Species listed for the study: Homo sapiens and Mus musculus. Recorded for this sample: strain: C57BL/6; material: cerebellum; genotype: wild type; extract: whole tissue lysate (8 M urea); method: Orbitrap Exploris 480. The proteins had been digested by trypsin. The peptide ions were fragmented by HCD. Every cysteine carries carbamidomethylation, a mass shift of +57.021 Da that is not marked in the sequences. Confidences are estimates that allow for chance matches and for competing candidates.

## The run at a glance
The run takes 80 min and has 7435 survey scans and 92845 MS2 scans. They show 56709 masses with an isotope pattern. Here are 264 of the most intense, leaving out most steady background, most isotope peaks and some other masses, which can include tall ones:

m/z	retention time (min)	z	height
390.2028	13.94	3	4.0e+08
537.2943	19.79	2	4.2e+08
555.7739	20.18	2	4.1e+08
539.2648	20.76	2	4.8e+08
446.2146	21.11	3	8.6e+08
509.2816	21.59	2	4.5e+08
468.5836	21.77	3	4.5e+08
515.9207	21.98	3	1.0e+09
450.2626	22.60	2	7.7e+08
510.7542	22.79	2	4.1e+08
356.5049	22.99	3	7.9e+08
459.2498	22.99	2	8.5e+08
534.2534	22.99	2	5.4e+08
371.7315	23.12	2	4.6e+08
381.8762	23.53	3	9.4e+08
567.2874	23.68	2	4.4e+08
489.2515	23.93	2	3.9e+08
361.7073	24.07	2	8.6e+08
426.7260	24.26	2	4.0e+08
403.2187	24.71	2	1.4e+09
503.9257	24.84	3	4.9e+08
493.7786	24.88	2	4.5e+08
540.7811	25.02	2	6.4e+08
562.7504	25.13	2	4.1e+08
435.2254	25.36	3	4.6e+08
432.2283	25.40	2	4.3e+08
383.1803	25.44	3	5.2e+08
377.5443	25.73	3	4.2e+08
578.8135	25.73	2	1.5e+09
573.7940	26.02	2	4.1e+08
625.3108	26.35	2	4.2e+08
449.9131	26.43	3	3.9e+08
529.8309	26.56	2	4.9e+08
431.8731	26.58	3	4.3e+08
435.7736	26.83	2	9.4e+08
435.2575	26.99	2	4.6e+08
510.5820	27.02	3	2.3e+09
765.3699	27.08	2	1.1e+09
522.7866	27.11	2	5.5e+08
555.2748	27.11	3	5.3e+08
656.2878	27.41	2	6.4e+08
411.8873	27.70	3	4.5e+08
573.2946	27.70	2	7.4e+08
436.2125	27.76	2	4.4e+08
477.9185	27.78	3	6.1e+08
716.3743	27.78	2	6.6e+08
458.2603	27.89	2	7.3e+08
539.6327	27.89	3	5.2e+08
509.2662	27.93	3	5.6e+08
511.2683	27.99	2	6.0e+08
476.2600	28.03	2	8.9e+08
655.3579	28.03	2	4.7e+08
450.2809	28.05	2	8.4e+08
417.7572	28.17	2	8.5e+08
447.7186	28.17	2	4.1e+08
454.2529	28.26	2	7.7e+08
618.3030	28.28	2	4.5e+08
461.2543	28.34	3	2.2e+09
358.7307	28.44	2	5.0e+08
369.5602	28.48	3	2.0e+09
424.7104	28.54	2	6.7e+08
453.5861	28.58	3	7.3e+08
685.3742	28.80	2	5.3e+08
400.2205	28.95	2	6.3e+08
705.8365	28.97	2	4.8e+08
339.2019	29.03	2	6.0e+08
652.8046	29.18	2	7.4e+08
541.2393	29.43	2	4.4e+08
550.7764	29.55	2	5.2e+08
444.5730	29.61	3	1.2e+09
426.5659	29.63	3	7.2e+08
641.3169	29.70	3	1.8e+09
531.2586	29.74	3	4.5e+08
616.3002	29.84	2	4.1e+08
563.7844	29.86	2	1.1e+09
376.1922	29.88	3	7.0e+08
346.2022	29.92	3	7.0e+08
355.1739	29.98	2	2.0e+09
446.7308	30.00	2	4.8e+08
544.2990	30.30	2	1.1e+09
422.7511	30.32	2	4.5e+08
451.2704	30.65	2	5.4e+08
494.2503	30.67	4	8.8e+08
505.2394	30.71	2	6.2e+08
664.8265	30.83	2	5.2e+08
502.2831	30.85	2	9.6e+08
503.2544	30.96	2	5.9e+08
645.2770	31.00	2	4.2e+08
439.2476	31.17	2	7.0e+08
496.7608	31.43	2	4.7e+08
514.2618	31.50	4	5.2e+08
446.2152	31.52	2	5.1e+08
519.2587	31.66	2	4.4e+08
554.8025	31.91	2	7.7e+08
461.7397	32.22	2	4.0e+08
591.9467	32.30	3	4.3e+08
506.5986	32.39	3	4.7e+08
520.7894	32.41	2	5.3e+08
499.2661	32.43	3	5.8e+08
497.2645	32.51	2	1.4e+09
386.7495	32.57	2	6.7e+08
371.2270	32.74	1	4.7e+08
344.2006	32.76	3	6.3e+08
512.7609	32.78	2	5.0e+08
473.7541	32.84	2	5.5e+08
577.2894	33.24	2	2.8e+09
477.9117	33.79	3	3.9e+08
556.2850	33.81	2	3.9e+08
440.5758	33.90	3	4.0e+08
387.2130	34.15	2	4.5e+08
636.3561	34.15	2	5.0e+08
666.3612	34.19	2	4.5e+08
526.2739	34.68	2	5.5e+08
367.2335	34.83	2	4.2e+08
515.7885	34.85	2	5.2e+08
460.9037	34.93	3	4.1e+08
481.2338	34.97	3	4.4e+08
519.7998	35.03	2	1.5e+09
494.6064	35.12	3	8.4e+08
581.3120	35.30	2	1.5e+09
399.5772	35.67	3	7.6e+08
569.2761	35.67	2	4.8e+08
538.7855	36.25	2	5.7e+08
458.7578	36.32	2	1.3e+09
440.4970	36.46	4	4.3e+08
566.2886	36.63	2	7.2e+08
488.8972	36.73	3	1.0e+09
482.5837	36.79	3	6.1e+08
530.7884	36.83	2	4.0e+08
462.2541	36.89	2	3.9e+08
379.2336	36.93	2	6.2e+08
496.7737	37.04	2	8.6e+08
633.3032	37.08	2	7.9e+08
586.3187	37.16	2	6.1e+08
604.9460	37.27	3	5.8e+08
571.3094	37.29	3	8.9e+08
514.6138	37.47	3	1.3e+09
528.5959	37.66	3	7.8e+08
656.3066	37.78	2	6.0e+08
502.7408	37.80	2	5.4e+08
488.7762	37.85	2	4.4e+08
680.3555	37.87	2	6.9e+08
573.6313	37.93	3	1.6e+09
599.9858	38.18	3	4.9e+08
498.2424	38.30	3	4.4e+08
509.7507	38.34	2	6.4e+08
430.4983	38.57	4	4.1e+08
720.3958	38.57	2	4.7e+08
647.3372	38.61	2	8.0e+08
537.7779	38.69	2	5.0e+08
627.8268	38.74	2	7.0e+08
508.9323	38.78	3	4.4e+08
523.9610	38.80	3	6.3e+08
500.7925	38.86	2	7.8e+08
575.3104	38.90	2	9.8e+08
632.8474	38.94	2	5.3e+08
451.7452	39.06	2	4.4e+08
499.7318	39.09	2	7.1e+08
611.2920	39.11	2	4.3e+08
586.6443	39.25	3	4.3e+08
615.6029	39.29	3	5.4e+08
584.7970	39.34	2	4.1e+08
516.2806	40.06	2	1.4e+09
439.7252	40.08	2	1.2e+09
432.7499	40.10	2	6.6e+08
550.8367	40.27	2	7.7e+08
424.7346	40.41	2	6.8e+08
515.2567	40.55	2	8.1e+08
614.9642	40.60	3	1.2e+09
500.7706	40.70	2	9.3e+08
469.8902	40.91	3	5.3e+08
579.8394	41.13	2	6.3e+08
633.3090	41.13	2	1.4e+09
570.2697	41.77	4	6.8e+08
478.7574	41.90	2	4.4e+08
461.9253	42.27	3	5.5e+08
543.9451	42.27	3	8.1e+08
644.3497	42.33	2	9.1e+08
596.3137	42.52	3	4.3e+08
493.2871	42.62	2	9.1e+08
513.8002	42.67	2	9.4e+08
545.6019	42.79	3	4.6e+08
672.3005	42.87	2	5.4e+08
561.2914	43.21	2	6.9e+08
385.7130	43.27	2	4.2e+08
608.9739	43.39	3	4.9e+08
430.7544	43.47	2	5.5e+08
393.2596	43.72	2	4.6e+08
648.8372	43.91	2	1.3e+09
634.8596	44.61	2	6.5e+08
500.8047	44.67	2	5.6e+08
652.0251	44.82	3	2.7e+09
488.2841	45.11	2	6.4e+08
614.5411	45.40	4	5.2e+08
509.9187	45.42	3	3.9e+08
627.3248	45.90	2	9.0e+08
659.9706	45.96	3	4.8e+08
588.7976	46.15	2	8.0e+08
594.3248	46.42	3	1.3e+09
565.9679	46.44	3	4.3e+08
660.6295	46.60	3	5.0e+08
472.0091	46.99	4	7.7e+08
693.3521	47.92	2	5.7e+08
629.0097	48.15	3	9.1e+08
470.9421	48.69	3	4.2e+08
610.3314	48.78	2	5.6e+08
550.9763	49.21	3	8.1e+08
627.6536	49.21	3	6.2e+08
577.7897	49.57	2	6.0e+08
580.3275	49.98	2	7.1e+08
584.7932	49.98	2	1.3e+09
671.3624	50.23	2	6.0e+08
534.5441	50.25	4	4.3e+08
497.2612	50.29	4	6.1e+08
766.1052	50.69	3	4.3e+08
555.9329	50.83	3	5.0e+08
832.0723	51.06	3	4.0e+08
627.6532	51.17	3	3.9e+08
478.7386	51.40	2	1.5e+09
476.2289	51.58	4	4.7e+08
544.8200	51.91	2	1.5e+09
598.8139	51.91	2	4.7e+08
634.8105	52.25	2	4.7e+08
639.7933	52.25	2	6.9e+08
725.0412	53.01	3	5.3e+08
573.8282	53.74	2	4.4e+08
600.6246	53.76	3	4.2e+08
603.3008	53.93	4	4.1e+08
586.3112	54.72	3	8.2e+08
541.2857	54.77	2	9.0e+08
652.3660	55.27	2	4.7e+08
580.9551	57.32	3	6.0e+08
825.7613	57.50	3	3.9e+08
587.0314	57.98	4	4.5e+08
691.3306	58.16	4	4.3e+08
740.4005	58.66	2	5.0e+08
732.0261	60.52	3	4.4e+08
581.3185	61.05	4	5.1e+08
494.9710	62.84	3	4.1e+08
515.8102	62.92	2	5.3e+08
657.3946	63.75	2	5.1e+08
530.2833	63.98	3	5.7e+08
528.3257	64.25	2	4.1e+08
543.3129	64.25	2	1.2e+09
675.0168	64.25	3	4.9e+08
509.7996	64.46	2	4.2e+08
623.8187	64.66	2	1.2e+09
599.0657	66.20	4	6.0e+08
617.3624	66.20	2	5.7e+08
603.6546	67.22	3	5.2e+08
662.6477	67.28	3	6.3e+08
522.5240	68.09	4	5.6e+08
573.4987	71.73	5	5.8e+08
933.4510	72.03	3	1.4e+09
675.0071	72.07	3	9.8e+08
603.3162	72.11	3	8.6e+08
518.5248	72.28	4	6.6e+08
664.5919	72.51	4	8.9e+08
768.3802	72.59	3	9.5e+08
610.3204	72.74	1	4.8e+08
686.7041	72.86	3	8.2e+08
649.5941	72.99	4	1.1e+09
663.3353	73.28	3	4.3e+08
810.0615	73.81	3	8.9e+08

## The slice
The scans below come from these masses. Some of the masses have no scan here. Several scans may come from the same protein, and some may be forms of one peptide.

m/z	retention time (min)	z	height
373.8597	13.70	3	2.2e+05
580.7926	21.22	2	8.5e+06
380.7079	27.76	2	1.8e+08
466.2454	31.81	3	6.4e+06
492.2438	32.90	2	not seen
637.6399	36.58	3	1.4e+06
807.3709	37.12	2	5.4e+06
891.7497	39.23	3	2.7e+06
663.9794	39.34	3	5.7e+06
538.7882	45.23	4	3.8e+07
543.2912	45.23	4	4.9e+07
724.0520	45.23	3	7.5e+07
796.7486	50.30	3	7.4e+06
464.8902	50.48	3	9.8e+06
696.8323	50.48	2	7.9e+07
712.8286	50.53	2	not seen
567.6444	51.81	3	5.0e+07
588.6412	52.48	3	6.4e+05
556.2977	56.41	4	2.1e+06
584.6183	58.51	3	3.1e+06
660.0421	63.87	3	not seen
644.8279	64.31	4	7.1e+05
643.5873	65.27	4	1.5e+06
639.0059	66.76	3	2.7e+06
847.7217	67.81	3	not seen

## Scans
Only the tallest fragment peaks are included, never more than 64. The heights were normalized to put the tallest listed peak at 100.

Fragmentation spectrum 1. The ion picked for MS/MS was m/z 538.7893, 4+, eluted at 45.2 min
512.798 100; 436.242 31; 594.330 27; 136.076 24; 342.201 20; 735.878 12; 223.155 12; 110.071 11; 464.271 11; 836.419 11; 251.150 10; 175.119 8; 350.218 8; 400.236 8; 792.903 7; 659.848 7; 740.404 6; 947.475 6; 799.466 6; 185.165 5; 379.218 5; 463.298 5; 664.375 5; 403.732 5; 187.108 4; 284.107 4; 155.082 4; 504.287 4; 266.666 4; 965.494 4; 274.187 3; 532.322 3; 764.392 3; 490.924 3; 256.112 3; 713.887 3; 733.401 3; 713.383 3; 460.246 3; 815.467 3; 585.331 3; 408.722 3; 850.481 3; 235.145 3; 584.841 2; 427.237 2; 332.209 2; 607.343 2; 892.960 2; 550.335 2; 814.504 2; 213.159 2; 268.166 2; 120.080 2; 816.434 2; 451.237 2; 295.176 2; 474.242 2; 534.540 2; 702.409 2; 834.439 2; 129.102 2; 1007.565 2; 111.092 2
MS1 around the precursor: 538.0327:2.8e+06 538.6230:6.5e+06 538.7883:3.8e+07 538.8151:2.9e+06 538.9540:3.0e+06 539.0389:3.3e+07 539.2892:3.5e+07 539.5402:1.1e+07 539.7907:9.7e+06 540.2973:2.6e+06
Ions assigned: no ion series assigned
Putative peptide: not identified

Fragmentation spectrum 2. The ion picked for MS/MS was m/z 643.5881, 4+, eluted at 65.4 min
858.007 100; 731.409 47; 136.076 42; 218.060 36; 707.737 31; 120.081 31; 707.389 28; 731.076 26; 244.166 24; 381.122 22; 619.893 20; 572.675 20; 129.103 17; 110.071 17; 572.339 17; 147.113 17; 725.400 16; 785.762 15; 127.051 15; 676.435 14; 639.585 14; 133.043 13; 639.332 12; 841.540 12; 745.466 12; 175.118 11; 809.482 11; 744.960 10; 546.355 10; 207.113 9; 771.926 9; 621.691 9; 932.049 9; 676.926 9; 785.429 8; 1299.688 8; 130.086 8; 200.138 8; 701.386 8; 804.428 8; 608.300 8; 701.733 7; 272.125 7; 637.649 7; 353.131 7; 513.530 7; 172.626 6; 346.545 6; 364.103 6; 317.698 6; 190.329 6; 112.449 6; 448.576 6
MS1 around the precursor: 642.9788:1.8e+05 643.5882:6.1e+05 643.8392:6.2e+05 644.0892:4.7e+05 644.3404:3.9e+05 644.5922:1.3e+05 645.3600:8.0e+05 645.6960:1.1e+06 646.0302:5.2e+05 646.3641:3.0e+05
Ions assigned: 110.071 = imm. H, 120.081 = imm. F, 133.043 = a1, 136.076 = imm. Y, 175.118 = y1, 218.060 = b2, 353.131 = a3, 381.122 = b3, 546.355 = y10^2+, 572.339 = y15^3+, 572.675 = y15^3+ iso1, 619.893 = y11^2+, 639.332 = p-17^4+, 639.585 = p-17^4+ iso1, 676.435 = y12^2+, 707.389 = y19^3+, 731.076 = y20^3+, 731.409 = y20^3+ iso1, 744.960 = y13^2+, 745.466 = y13^2+ iso1, 785.429 = y21^3+, 785.762 = y21^3+ iso1, 804.428 = y22^3+, 809.482 = y14^2+, 858.007 = y15^2+
Putative peptide: CGYAGSNFPEHIFPALVGRPIIR
Conf.: 99%
Close rivals: none close
Source protein: Actin-related protein 2 (Actr2, P61161)

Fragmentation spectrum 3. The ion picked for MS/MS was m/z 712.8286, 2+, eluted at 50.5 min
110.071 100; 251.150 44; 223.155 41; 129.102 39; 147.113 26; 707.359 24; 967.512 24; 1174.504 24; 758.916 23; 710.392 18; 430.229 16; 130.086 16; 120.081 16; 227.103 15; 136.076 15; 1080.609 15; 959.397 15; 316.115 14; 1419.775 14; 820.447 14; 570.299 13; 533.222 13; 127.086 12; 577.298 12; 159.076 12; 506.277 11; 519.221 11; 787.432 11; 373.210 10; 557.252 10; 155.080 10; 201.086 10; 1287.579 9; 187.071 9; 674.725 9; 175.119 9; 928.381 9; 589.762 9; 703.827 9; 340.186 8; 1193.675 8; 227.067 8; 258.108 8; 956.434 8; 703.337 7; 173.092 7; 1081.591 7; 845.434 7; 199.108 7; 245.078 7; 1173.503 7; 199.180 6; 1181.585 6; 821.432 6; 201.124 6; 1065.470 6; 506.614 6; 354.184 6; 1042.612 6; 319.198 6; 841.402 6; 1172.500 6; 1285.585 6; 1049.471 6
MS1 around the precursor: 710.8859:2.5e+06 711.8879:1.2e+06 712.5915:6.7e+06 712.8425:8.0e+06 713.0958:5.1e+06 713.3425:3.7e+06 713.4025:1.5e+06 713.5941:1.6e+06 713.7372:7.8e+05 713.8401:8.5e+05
Ions assigned: 110.071 = imm. H, 120.081 = imm. F, 129.102 = y1-18, 130.086 = y1-17, 136.076 = imm. Y, 147.113 = y1, 223.155 = a2, 251.150 = b2, 373.210 = y3, 430.229 = y4, 577.298 = y5, 703.827 = p-18^2+, 841.402 = y7, 956.434 = y8, 1174.504 = y9, 1287.579 = y10
Putative peptide: HLW[Dioxidation]DYTFGPEK
Conf.: 90%
Close rivals: none close
Source protein: Actin-related protein 2 (Actr2, P61161)

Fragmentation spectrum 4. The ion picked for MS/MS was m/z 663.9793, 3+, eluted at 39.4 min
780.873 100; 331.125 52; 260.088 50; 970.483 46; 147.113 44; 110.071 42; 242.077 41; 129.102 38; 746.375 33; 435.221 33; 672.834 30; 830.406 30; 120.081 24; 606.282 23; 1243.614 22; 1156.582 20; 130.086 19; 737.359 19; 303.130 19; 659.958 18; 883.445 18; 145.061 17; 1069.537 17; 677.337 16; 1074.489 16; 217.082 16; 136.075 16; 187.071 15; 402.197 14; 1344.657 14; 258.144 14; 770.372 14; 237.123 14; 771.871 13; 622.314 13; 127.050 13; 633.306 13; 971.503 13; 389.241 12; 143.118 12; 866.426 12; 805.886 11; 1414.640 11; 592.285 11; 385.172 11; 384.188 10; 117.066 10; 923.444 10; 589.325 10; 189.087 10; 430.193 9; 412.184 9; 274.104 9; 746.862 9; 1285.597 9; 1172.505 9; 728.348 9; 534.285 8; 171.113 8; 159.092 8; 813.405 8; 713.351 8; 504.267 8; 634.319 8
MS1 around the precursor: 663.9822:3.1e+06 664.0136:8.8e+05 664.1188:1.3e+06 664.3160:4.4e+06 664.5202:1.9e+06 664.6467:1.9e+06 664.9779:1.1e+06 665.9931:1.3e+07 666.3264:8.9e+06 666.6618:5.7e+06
Ions assigned: 110.071 = imm. H, 117.066 = a2, 127.050 = b2-18, 129.102 = y1-18, 130.086 = y1-17, 143.118 = internal AV-28, 145.061 = b2, 147.113 = y1, 171.113 = internal AV, 187.071 = internal DA, 189.087 = internal TS, 217.082 = internal SE, 242.077 = b3-18, 258.144 = y2-18, 260.088 = b3, 274.104 = internal SDA, 303.130 = a4, 331.125 = b4, 389.241 = y3, 402.197 = a5, 412.184 = b5-18, 430.193 = b5, 504.267 = y4, 622.314 = y11^2+, 633.306 = y5, 672.834 = y12^2+, 728.348 = y13-18^2+, 737.359 = y13^2+, 771.871 = y14-18^2+, 780.873 = y14^2+, 830.406 = y15^2+, 866.426 = y7-17, 883.445 = y7, 923.444 = y17^2+, 970.483 = y8, 1156.582 = y10, 1243.614 = y11, 1344.657 = y12
Putative peptide: GSDAVSETSSVSHIEDLEK
Conf.: 99%
Close rivals: none close
Source protein: Pyridoxal-dependent decarboxylase domain-containing protein 1 (Pdxdc1, Q99K01)

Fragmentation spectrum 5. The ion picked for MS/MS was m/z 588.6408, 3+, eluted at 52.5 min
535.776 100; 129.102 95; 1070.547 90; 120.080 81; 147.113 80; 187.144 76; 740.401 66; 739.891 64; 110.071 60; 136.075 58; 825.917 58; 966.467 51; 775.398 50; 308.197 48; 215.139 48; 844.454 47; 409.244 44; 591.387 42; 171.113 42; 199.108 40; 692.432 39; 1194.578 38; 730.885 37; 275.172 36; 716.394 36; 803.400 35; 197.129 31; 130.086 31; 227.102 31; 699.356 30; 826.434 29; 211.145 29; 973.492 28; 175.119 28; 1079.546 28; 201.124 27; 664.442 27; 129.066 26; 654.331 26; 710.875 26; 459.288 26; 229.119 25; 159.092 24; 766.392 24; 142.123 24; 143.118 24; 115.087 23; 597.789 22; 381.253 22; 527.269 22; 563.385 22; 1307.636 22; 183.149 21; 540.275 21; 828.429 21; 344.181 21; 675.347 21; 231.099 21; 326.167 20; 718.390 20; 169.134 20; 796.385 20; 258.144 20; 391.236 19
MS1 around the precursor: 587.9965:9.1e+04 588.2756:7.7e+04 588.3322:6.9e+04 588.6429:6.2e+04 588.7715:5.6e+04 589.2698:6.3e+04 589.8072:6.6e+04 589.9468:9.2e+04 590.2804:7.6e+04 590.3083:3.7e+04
Ions assigned: 129.102 = y1-18, 130.086 = y1-17, 136.075 = imm. Y, 147.113 = y1, 187.144 = a2, 197.129 = b2-18, 201.124 = y2-17, 215.139 = b2, 258.144 = y3-17, 275.172 = y3, 326.167 = b3-18, 344.181 = b3, 540.275 = y9^2+, 597.789 = y10^2+, 654.331 = y11^2+, 675.347 = y6, 710.875 = y12^2+, 766.392 = y13-18^2+, 775.398 = y13^2+, 803.400 = y7, 825.917 = y14^2+, 966.467 = y8, 1079.546 = y9, 1194.578 = y10, 1307.636 = y11
Putative peptide: LTELLDLYQEDRGAK
Conf.: 99%
Close rivals: none close
Source protein: Protein virilizer homolog (Virma, A2AIV2)
Looks chimeric with: LGLPPLTPEQQEALQK [z=3] - 171.113 = b2, 381.253 = b4, 591.387 = b6, 692.432 = b7, 716.394 = y6, 844.454 = y7, 973.492 = y8, 1070.547 = y9

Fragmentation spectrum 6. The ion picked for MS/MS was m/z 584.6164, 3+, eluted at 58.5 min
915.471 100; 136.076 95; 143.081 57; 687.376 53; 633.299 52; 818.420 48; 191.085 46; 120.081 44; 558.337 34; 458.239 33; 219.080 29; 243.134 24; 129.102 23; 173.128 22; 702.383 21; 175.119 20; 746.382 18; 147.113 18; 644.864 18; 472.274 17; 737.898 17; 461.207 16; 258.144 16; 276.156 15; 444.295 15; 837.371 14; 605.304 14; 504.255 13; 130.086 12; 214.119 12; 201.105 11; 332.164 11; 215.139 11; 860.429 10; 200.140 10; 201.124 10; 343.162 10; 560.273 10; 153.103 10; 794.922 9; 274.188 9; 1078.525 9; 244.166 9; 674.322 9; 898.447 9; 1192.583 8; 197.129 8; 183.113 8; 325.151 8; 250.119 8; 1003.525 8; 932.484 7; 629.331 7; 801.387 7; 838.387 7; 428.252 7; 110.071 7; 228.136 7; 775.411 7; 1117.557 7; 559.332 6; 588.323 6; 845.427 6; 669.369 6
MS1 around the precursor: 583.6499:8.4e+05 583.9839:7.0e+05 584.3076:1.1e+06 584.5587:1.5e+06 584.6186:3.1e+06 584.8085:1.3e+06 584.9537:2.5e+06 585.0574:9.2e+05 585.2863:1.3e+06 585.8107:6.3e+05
Ions assigned: 136.076 = imm. Y, 175.119 = y1, 191.085 = a2, 214.119 = internal VN, 215.139 = internal LE-28, 219.080 = b2, 243.134 = internal LE, 274.188 = y2, 325.151 = internal EVN-18, 332.164 = b3, 343.162 = internal EVN, 444.295 = y4, 458.239 = y8^2+, 461.207 = b4, 558.337 = y5, 560.273 = b5, 669.369 = y6-18, 674.322 = b6, 687.376 = y6, 801.387 = y7-17, 818.420 = y7, 837.371 = b7, 898.447 = y8-17, 915.471 = y8, 1078.525 = y9, 1192.583 = y10
Putative peptide: SMLEVNYPMENGIVR
Conf.: 99%
Close rivals: none close
Source protein: Actin-related protein 2 (Actr2, P61161)
Looks chimeric with: ARFEELNADLFRGTLEPVEK [z=4] - 147.113 = y1, 276.156 = y2, 472.274 = y4, 504.255 = b4, 633.299 = b5, 746.382 = b6, 860.429 = b7

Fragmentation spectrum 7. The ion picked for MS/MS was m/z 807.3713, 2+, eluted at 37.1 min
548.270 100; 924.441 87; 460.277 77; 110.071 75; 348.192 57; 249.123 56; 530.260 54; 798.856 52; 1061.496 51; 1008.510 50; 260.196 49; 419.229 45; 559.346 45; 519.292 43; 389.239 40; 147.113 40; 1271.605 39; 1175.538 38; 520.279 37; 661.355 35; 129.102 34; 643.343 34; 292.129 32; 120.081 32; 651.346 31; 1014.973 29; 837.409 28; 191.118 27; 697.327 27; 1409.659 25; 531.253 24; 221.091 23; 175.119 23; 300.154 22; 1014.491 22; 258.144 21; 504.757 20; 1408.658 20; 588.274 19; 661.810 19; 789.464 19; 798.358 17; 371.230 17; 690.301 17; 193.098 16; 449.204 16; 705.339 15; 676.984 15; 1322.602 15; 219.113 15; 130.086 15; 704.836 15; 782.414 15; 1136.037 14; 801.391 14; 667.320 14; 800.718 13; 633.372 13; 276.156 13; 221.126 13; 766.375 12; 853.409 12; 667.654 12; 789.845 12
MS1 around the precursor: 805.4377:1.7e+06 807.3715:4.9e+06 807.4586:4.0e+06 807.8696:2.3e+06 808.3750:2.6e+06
Ions assigned: 110.071 = imm. H, 120.081 = imm. F, 175.119 = y1, 193.098 = a2, 221.091 = b2, 292.129 = b3, 531.253 = y9^2+, 588.274 = y10^2+, 651.346 = y5, 661.810 = y11^2+, 690.301 = b6, 697.327 = y12^2+, 766.375 = y6, 798.358 = p-18^2+, 798.856 = p-17^2+, 837.409 = y7, 924.441 = y8, 1061.496 = y9, 1175.538 = y10, 1322.602 = y11
Putative peptide: GYAFNHSADFETVR
Conf.: 99%
Close rivals: none close
Source protein: Actin-related protein 2 (Actr2, P61161)

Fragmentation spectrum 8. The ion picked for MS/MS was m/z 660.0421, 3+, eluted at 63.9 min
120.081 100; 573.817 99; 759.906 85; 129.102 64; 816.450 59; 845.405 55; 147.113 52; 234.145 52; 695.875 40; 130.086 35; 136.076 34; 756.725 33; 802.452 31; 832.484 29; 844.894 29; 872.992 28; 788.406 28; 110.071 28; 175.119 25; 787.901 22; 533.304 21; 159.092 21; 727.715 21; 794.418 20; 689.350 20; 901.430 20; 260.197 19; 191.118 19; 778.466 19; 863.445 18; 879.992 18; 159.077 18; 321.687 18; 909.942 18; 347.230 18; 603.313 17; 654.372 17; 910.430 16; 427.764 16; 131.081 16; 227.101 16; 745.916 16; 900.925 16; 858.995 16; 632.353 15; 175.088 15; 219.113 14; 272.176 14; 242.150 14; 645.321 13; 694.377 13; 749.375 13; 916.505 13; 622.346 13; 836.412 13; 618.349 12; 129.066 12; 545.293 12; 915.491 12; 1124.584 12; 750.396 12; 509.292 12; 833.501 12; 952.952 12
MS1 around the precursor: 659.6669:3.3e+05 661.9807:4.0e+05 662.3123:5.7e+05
Ions assigned: 120.081 = imm. F, 129.102 = y1-18, 130.086 = y1-17, 136.076 = imm. Y, 147.113 = y1, 227.101 = internal EP, 234.145 = y2, 242.150 = internal QL, 321.687 = b5^2+, 347.230 = y3, 427.764 = b7^2+, 509.292 = b8^2+, 573.817 = b9^2+, 622.346 = b10^2+, 654.372 = p-17^3+, 695.875 = b11^2+, 759.906 = b12^2+, 816.450 = b13^2+, 832.484 = y7, 872.992 = b14^2+, 916.505 = b15^2+
Putative peptide: RRLSEVIYEPFQLLSK
Conf.: 99%
Close rivals: none close
Source protein: Testis-expressed protein 2 (Tex2, Q6ZPJ0)

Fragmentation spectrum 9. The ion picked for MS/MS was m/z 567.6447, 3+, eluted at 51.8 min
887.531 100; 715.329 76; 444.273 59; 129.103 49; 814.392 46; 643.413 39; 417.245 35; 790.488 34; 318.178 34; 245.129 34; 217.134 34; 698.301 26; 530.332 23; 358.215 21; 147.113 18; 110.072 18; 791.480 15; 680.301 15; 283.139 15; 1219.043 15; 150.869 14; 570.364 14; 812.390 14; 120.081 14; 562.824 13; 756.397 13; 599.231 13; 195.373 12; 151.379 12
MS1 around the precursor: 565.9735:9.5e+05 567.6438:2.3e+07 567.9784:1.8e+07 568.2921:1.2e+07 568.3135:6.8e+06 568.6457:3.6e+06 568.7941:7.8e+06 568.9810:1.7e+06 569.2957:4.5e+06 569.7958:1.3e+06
Ions assigned: 120.081 = imm. F, 129.103 = y1-18, 147.113 = y1, 217.134 = internal PF-28, 245.129 = internal PF, 318.178 = y3, 358.215 = internal PFL, 417.245 = y4, 444.273 = y8^2+, 530.332 = y5, 570.364 = internal PFLLV, 643.413 = y6, 698.301 = b6-17, 715.329 = b6, 790.488 = y7, 814.392 = b7, 887.531 = y8
Putative peptide: VKEDENVPFLLVGNK
Conf.: 99%
Close rivals: none close
Source protein: Ras-related protein Ral-A (Rala, P63321)

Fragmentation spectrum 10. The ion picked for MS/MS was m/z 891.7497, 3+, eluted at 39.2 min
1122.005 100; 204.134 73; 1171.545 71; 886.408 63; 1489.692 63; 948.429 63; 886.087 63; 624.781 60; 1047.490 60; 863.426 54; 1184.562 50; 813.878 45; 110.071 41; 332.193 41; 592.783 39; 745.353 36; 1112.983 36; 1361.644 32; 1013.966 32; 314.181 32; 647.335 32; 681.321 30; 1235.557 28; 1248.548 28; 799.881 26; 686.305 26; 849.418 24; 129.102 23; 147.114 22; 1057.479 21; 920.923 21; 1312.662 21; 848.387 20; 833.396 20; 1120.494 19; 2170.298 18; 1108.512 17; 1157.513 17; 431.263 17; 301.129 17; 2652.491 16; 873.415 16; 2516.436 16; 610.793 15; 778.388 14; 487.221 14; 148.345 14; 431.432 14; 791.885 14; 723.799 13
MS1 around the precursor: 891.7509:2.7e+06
Ions assigned: 110.071 = imm. H, 129.102 = y1-18, 147.114 = y1, 204.134 = y2, 301.129 = b2, 314.181 = y3-18, 332.193 = y3, 431.263 = y4, 487.221 = b7^2+, 592.783 = y11^2+, 624.781 = b9^2+, 647.335 = y6, 681.321 = b10^2+, 686.305 = b5, 745.353 = b11^2+, 813.878 = b12^2+, 833.396 = y8, 863.426 = b13^2+, 886.087 = p-17^3+, 920.923 = b14^2+, 948.429 = y9, 1013.966 = b16^2+, 1047.490 = y10, 1057.479 = b17^2+, 1112.983 = b18-18^2+, 1120.494 = b8, 1122.005 = b18^2+, 1171.545 = b19^2+, 1184.562 = y11, 1235.557 = b20^2+, 1248.548 = b9, 1361.644 = b10, 1489.692 = b11
Putative peptide: YHNRDTWFQLQHVDADSEVQGK
Conf.: 99%
Close rivals: none close
Source protein: Ras GTPase-activating protein 3 (Rasa3, Q60790)

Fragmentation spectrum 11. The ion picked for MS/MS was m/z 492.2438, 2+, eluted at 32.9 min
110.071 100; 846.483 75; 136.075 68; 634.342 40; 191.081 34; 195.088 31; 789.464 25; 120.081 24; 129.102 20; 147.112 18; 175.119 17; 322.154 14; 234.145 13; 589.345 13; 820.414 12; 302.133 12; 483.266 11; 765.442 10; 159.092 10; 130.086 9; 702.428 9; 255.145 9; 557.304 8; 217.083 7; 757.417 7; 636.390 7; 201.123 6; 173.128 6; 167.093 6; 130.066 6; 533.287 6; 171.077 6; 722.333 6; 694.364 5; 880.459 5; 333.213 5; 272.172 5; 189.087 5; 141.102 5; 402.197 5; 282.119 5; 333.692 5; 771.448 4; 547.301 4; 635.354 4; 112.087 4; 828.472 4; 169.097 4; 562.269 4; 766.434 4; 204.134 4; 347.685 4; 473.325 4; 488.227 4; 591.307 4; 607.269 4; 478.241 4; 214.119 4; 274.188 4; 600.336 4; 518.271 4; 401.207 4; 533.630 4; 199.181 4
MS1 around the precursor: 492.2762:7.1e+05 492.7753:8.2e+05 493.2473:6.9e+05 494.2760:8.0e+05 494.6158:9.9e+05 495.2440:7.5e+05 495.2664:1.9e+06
Ions assigned: 129.102 = y1-18, 130.086 = y1-17, 136.075 = imm. Y, 147.112 = y1, 159.092 = imm. W, 234.145 = y2, 302.133 = internal SDV, 322.154 = a2, 333.213 = y3, 402.197 = y7-17^2+, 547.301 = y5, 634.342 = y6, 820.414 = y7
Putative peptide: YWSDVVSK
Conf.: 99%
Close rivals: none close
Source protein: Testis-expressed protein 2 (Tex2, Q6ZPJ0)

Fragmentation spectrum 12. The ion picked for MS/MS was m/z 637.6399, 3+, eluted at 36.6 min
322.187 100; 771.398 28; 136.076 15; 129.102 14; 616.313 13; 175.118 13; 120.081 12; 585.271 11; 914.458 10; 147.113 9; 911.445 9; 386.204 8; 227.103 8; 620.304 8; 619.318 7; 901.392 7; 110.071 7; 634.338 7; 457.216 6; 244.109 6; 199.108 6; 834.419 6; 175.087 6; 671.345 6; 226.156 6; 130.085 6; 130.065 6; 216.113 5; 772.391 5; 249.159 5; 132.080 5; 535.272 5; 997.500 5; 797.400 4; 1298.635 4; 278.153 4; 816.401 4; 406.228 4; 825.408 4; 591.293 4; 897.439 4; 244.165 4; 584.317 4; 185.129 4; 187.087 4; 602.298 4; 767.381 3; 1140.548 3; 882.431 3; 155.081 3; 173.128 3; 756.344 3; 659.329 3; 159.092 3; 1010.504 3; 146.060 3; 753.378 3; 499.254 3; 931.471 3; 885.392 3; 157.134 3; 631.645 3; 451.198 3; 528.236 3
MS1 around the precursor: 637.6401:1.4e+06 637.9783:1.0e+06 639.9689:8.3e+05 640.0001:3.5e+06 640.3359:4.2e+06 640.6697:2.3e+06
Ions assigned: 129.102 = y1-18, 130.085 = y1-17, 136.076 = imm. Y, 147.113 = y1, 159.092 = imm. W, 406.228 = y4, 451.198 = b7^2+, 457.216 = b4, 535.272 = y5, 585.271 = b5, 634.338 = y6, 797.400 = y7, 901.392 = b7, 911.445 = y8, 1010.504 = y9
Putative peptide: NRADQW[Oxidation]NVNYVETSAK
Conf.: 65%
Close rivals: none close
Source protein: Ras-related protein Ral-A (Rala, P63321), if the peptide is right

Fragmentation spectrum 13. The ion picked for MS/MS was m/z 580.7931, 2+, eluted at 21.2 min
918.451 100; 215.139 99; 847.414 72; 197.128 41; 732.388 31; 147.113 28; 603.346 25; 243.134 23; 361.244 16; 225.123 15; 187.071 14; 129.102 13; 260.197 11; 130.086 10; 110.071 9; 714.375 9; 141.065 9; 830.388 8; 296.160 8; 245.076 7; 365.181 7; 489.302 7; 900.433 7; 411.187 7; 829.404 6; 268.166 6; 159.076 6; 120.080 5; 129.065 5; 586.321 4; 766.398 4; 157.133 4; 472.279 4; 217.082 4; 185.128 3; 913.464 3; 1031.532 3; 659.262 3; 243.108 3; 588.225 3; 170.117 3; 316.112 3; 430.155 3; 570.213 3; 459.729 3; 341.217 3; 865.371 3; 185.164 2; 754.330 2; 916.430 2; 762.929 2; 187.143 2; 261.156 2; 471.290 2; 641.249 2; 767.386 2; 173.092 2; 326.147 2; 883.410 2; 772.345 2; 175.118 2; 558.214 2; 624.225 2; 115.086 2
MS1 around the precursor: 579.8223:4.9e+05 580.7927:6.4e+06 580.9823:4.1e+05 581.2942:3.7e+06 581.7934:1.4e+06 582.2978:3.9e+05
Ions assigned: 129.102 = y1-18, 130.086 = y1-17, 147.113 = y1, 157.133 = internal LA-28, 159.076 = internal AD-28, 185.128 = internal LA, 187.071 = internal AD, 215.139 = a2, 217.082 = internal DE-28, 225.123 = b2-18, 243.108 = internal NQ, 243.134 = b2, 245.076 = internal DE, 260.197 = y2, 296.160 = b3-18, 316.112 = internal ADE, 361.244 = y3, 411.187 = b4-18, 430.155 = internal ADEN, 459.729 = y8^2+, 471.290 = y4-18, 472.279 = y4-17, 489.302 = y4, 586.321 = y5-17, 603.346 = y5, 714.375 = y6-18, 732.388 = y6, 829.404 = y7-18, 830.388 = y7-17, 847.414 = y7, 900.433 = y8-18, 918.451 = y8, 1031.532 = y9
Putative peptide: ELADENQTLK
Conf.: 99%
Close rivals: none close
Source protein: NSFL1 cofactor p47 (Nsfl1c, Q9CZ44)

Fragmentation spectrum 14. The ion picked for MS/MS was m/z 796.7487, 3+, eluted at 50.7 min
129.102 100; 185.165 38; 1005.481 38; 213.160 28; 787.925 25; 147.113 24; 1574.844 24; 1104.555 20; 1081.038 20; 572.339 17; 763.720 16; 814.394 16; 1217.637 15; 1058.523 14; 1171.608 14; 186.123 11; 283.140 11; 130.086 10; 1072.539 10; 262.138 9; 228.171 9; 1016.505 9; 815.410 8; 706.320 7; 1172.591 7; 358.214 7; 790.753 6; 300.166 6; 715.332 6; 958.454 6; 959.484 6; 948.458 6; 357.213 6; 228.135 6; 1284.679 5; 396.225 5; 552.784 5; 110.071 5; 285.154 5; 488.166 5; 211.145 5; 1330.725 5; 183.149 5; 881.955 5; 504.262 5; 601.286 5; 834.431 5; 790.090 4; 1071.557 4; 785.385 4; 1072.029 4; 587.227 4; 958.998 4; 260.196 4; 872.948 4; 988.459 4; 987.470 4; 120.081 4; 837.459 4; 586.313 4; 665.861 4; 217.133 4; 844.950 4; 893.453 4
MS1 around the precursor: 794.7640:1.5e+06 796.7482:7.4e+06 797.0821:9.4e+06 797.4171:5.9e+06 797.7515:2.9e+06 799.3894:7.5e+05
Against scan 9, this peptide measures about 687.31 Da heavier. The peaks in common include scan 9's b6, b7 and y1. Shifted by that mass: scan 9's y3 to 1005.481 (y9 here), y4 to 1104.555 (y10 here), y5 to 1217.637 (y11 here), y6 to 1330.725 (y12 here), y8 to 1574.844 (y14 here).
Ions assigned: 120.081 = imm. F, 129.102 = y1-18, 130.086 = y1-17, 147.113 = y1, 185.165 = internal LV-28, 211.145 = b2-17, 213.160 = internal LV, 228.171 = b2, 262.138 = y2, 300.166 = internal GNK, 357.213 = b3, 358.214 = internal PFL, 488.166 = internal EDEN, 504.262 = y4, 552.784 = y10^2+, 586.313 = b10^2+, 601.286 = b5, 665.861 = y12^2+, 706.320 = y6, 715.332 = b6, 763.720 = y20^3+, 787.925 = y14^2+, 790.753 = p-18^3+, 814.394 = b7, 834.431 = y7, 837.459 = y15^2+, 893.453 = b8-18, 948.458 = y8, 958.998 = y17^2+, 987.470 = y9-18, 988.459 = y9-17, 1005.481 = y9, 1016.505 = y18^2+, 1058.523 = b9, 1072.029 = y19-18^2+, 1072.539 = y19-17^2+, 1081.038 = y19^2+, 1104.555 = y10, 1171.608 = b10, 1217.637 = y11, 1284.679 = b11, 1330.725 = y12, 1574.844 = y14
Putative peptide: VKEDENVPFLLVGNKSDLEDK
Conf.: 99%
Close rivals: none close
Source protein: Ras-related protein Ral-A (Rala, P63321)

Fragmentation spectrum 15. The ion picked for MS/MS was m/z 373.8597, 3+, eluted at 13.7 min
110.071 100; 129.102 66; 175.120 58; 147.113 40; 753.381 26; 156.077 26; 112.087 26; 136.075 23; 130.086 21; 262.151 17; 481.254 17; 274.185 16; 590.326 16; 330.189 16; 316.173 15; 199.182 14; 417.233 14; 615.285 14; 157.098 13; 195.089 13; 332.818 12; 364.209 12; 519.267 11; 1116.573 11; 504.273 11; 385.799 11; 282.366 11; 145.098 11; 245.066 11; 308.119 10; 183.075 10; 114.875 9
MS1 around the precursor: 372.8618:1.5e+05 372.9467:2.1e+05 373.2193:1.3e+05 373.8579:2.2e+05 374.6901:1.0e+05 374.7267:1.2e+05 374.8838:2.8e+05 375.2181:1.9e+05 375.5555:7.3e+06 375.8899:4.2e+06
Ions assigned: no ion series assigned
Putative peptide: not identified

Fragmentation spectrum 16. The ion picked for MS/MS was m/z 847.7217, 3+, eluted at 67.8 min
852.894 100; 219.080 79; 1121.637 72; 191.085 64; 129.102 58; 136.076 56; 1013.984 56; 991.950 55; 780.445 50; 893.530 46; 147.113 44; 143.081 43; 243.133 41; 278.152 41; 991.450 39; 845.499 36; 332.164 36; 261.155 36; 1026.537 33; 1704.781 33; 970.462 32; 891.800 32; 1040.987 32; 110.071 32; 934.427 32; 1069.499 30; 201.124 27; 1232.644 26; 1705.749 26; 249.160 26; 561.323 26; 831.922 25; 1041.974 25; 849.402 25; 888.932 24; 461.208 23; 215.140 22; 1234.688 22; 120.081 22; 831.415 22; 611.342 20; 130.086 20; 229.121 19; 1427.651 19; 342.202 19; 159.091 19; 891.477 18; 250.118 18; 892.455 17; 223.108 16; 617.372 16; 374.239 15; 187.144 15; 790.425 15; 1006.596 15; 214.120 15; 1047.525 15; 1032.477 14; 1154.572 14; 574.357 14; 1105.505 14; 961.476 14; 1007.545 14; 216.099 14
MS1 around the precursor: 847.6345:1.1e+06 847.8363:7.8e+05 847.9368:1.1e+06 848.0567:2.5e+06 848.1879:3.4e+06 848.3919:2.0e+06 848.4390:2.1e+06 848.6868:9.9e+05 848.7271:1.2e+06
Relative to scan 6, this peptide measures about 789.32 Da heavier. The peaks in common include scan 6's b2, b3 and b4. Moved by the same mass, divided by the ion's charge: scan 6's y8 to 1704.781 (y14 here), y8^2+ to 852.894 (y14^2+ here).
Ions assigned: 129.102 = y1-18, 130.086 = y1-17, 136.076 = imm. Y, 147.113 = y1, 159.091 = imm. W, 191.085 = a2, 219.080 = b2, 278.152 = y2, 332.164 = b3, 342.202 = internal LEV, 461.208 = b4, 852.894 = y14^2+, 934.427 = b8, 991.450 = y16^2+, 991.950 = y16^2+ iso1, 1032.477 = y17-17^2+, 1040.987 = y17^2+, 1105.505 = y18^2+, 1704.781 = y14
Putative peptide: SMLEVNYPMENGIVRNWDDMK
Conf.: 90%
Close rivals: none close
Source protein: Actin-related protein 2 (Actr2, P61161)
Looks chimeric with: IYPHGLVLLDLQSYDSDVQGKQETDSLLNK [z=4] - 261.155 = y2, 374.239 = y3, 574.357 = y5, 780.445 = b7, 893.530 = b8, 1121.637 = b10, 1232.644 = y11

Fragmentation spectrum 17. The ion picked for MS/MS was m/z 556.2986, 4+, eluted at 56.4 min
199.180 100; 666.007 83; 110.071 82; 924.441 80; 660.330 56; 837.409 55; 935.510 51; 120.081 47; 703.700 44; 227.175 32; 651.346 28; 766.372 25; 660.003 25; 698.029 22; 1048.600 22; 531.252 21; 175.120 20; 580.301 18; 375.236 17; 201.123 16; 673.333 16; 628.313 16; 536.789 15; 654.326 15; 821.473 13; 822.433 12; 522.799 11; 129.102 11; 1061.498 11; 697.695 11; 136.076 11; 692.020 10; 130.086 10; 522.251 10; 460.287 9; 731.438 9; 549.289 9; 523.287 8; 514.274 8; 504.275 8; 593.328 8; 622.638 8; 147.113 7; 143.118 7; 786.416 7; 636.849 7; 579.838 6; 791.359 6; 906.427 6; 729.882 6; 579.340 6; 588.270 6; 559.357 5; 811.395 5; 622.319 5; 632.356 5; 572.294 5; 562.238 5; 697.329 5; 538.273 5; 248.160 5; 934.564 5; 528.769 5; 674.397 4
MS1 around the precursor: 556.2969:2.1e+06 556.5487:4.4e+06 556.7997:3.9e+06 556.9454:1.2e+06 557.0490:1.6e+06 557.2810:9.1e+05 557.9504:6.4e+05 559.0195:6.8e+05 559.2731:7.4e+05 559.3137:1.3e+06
Against scan 7, the neutral mass is about 608.44 Da heavier. Recurring here: that scan's y5, y6, y7, y8, y9, y9^2+, y10^2+ and y12^2+.
Ions assigned: 110.071 = imm. H, 120.081 = imm. F, 136.076 = imm. Y, 175.120 = y1, 199.180 = a2, 201.123 = internal TV, 227.175 = b2, 375.236 = y3, 504.275 = y4, 522.251 = y9-18^2+, 531.252 = y9^2+, 588.270 = y10^2+, 628.313 = y16^3+, 651.346 = y5, 666.007 = y17^3+, 697.329 = y12^2+, 703.700 = y18^3+, 766.372 = y6, 786.416 = b14^2+, 837.409 = y7, 906.427 = y8-18, 924.441 = y8, 1061.498 = y9
Putative peptide: LLLLRGYAFNHSADFETVR
Conf.: 99%
Close rivals: none close
Source protein: Actin-related protein 2 (Actr2, P61161)

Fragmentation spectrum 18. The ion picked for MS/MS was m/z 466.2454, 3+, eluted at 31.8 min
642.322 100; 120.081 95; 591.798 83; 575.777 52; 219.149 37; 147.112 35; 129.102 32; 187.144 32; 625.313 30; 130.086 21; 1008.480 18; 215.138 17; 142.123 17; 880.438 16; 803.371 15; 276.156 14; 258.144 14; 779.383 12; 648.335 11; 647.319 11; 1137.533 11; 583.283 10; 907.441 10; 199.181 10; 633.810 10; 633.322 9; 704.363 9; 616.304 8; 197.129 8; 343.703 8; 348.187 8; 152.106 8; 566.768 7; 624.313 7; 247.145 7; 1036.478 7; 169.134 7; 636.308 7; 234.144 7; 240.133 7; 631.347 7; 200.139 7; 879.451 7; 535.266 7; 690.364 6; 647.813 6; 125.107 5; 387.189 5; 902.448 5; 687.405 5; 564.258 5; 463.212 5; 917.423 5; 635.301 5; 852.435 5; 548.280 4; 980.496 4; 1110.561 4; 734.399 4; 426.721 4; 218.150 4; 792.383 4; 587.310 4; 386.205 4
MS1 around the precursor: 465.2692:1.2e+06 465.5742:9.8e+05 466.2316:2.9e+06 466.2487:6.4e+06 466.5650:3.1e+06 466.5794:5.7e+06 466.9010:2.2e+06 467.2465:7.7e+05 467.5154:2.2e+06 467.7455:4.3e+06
Ions assigned: 120.081 = imm. F, 129.102 = y1-18, 130.086 = y1-17, 147.112 = y1, 187.144 = a2, 197.129 = b2-18, 215.138 = b2, 258.144 = y2-18, 276.156 = y2, 386.205 = y3-18, 387.189 = y3-17, 548.280 = y9^2+, 583.283 = y10-17^2+, 591.798 = y10^2+, 633.322 = y11-18^2+, 633.810 = y11-17^2+, 642.322 = y11^2+, 648.335 = y5, 792.383 = y7
Putative peptide: LTSFRGSPFQEK
Conf.: 99%
Close rivals: none close
Source protein: Cannabinoid receptor 1 (Cnr1, P47746)

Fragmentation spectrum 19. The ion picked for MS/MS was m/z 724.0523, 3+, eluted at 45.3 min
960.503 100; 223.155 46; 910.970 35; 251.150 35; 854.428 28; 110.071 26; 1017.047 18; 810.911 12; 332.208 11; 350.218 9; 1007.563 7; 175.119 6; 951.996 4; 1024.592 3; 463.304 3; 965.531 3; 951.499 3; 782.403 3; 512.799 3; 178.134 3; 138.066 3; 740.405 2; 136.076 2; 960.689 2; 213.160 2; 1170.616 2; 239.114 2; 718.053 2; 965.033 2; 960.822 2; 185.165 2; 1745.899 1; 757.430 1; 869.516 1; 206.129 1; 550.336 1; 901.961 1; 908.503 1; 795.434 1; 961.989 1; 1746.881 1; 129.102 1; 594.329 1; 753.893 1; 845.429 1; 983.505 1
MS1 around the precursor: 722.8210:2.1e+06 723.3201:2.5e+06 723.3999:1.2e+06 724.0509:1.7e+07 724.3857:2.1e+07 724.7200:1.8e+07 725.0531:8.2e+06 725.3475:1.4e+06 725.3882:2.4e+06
Ions assigned: 110.071 = imm. H, 136.076 = imm. Y, 175.119 = y1, 185.165 = internal IV-28, 213.160 = internal IV, 223.155 = a2, 251.150 = b2, 332.208 = b3-18, 350.218 = b3, 463.304 = b4, 512.799 = y9^2+, 550.336 = b5, 594.329 = y10^2+, 718.053 = p-18^3+, 740.405 = y6-17, 753.893 = y13^2+, 757.430 = y6, 782.403 = y14^2+, 810.911 = y15^2+, 845.429 = y16-18^2+, 854.428 = y16^2+, 901.961 = y17-18^2+, 910.970 = y17^2+, 951.499 = y18-18^2+, 951.996 = y18-17^2+, 960.503 = y18^2+, 983.505 = b10, 1007.563 = y9-17, 1017.047 = y19^2+, 1024.592 = y9, 1170.616 = y10-17
Putative peptide: HIVLSGGSTMYPGLPSRLER
Conf.: 99%
Close rivals: none close
Source protein: Actin-related protein 2 (Actr2, P61161)

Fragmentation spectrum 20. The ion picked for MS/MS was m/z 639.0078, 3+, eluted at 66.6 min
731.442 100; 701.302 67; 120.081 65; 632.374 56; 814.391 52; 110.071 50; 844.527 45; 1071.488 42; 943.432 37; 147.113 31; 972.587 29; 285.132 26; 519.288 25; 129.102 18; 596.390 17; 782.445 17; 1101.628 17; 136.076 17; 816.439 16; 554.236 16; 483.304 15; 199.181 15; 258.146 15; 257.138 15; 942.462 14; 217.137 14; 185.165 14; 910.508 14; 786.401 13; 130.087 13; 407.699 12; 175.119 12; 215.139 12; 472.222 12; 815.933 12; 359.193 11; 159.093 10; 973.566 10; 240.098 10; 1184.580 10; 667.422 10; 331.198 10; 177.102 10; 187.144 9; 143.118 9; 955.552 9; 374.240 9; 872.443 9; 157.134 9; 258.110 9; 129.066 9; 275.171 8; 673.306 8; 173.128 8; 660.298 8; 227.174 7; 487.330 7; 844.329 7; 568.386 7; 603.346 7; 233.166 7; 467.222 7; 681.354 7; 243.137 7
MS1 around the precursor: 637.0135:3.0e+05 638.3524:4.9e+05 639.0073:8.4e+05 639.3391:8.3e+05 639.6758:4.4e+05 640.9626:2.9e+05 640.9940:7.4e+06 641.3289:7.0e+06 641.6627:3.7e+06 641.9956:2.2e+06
Ions assigned: 110.071 = imm. H, 120.081 = imm. F, 129.102 = y1-18, 130.087 = y1-17, 147.113 = y1, 187.144 = internal LT-28, 215.139 = internal LT, 240.098 = internal EQ-18, 257.138 = a2, 258.110 = internal EQ, 285.132 = b2, 407.699 = b7^2+, 472.222 = b8^2+, 519.288 = y4, 554.236 = b5, 632.374 = y5, 673.306 = a6, 701.302 = b6, 731.442 = y6, 814.391 = b7, 844.527 = y7, 943.432 = b8, 955.552 = y8-17, 972.587 = y8, 1071.488 = b9, 1101.628 = y9, 1184.580 = b10
Putative peptide: HFGPDFLEQIVLTRDK
Conf.: 99%
Close rivals: none close
Source protein: 5'(3')-deoxyribonucleotidase, mitochondrial (Nt5m, Q8VCE6)

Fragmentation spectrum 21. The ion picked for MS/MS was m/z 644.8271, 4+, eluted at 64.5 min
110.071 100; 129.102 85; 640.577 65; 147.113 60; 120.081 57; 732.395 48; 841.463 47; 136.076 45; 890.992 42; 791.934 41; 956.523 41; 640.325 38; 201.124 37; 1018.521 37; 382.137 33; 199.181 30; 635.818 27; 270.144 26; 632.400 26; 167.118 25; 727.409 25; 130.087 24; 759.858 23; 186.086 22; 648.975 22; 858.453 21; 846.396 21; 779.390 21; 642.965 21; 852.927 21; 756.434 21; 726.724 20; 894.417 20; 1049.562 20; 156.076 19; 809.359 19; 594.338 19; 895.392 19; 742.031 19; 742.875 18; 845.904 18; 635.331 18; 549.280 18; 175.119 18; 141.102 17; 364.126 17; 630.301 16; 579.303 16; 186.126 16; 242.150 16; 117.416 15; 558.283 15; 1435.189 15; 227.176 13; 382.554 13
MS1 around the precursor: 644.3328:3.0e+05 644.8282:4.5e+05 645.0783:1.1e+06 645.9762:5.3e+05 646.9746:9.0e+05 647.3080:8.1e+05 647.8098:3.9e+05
Ions assigned: 110.071 = imm. H, 129.102 = y1-18, 130.087 = y1-17, 147.113 = y1, 201.124 = y4-17^2+, 364.126 = b3-18, 382.137 = b3, 594.338 = y16^3+, 632.400 = y6, 640.325 = p-18^4+, 640.577 = p-17^4+, 648.975 = b16^3+, 727.409 = y13^2+, 732.395 = y19^3+, 791.934 = y14^2+, 841.463 = y15^2+, 956.523 = y17^2+, 1049.562 = y18^2+
Putative peptide: EDHPWMVVEGIRQTEHTLTGLK
Conf.: 90%
Close rivals: none close
Source protein: Fibronectin type III and SPRY domain-containing protein 1 (Fsd1, Q7TPM6)

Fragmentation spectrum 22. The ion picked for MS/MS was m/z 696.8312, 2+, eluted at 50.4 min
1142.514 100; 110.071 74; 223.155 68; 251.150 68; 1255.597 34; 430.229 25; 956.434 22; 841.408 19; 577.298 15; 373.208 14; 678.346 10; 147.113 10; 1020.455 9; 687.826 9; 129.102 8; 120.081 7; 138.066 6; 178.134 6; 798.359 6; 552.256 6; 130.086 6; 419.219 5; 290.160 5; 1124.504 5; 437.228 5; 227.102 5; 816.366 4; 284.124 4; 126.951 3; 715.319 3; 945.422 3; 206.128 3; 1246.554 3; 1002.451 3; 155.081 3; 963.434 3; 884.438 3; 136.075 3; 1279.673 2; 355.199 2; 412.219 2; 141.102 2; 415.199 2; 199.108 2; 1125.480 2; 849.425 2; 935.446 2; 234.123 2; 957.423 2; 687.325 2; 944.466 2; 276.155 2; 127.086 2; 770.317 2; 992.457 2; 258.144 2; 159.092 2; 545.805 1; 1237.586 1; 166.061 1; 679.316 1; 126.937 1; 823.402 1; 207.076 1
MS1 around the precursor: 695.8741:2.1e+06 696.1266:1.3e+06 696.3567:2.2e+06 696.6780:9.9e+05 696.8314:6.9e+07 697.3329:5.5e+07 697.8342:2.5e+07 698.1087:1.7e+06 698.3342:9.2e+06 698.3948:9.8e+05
Against scan 3, the neutral mass is about 31.99 Da lighter. Shared peaks include that scan's b2, y1, y3, y4, y5, y7 and y8. Shifted by that mass: scan 3's y9 to 1142.514, y10 to 1255.597.
Ions assigned: 110.071 = imm. H, 120.081 = imm. F, 127.086 = internal GP-28, 129.102 = y1-18, 130.086 = y1-17, 136.075 = imm. Y, 147.113 = y1, 155.081 = internal GP, 159.092 = imm. W, 199.108 = internal PE-28, 223.155 = a2, 227.102 = internal PE, 251.150 = b2, 258.144 = y2-18, 276.155 = y2, 284.124 = internal GPE, 355.199 = y3-18, 373.208 = y3, 412.219 = y4-18, 415.199 = internal LWD, 419.219 = b3-18, 430.229 = y4, 437.228 = b3, 552.256 = b4, 577.298 = y5, 678.346 = y6, 687.325 = a5, 687.826 = p-18^2+, 715.319 = b5, 798.359 = b6-18, 816.366 = b6, 823.402 = y7-18, 841.408 = y7, 935.446 = a7, 945.422 = b7-18, 956.434 = y8, 963.434 = b7, 992.457 = a8, 1002.451 = b8-18, 1020.455 = b8, 1124.504 = y9-18, 1125.480 = y9-17, 1142.514 = y9, 1237.586 = y10-18, 1246.554 = b10, 1255.597 = y10
Putative peptide: HLWDYTFGPEK
Conf.: 99%
Close rivals: none close
Source protein: Actin-related protein 2 (Actr2, P61161)

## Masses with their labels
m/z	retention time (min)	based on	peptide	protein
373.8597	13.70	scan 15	unassigned	-
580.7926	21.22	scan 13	ELADENQTLK	Nsfl1c
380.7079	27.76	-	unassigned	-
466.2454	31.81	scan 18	LTSFRGSPFQEK	Cnr1
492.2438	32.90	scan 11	YWSDVVSK	Tex2
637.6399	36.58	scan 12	NRADQW[Oxidation]NVNYVETSAK (uncertain)	Rala, if the peptide is right
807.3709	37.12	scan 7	GYAFNHSADFETVR	Actr2
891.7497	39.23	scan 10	YHNRDTWFQLQHVDADSEVQGK	Rasa3
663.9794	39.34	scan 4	GSDAVSETSSVSHIEDLEK	Pdxdc1
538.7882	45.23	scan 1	unassigned	-
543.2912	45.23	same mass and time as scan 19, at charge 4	HIVLSGGSTMYPGLPSRLER	Actr2
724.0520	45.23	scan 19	HIVLSGGSTMYPGLPSRLER	Actr2
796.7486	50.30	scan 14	VKEDENVPFLLVGNKSDLEDK	Rala
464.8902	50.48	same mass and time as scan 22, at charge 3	HLWDYTFGPEK	Actr2
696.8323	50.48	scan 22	HLWDYTFGPEK	Actr2
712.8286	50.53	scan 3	HLW[Dioxidation]DYTFGPEK	Actr2
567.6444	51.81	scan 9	VKEDENVPFLLVGNK	Rala
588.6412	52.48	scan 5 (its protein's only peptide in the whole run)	LTELLDLYQEDRGAK	Virma (rests on one peptide)
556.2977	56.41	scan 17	LLLLRGYAFNHSADFETVR	Actr2
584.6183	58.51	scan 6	SMLEVNYPMENGIVR	Actr2
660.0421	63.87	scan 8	RRLSEVIYEPFQLLSK	Tex2
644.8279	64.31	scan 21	EDHPWMVVEGIRQTEHTLTGLK	Fsd1
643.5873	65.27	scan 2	CGYAGSNFPEHIFPALVGRPIIR	Actr2
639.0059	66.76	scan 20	HFGPDFLEQIVLTRDK	Nt5m
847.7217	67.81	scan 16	SMLEVNYPMENGIVRNWDDMK	Actr2

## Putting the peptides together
- Scans 2, 3, 6, 7, 16, 17, 19 and 22: 7 peptides of Actin-related protein 2 (Actr2, P61161). These scans cover residues 20-42, 66-97, 196-214 and 300-319 of its 394 residues.
- Scans 8 and 11: 2 peptides of Testis-expressed protein 2 (Tex2, Q6ZPJ0). These scans cover residues 291-306 and 841-848 of its 1128 residues.
- Scans 9 and 14: 2 peptides of Ras-related protein Ral-A (Rala, P63321). These scans cover residues 114-134 of its 206 residues. Scan 12 may belong here too.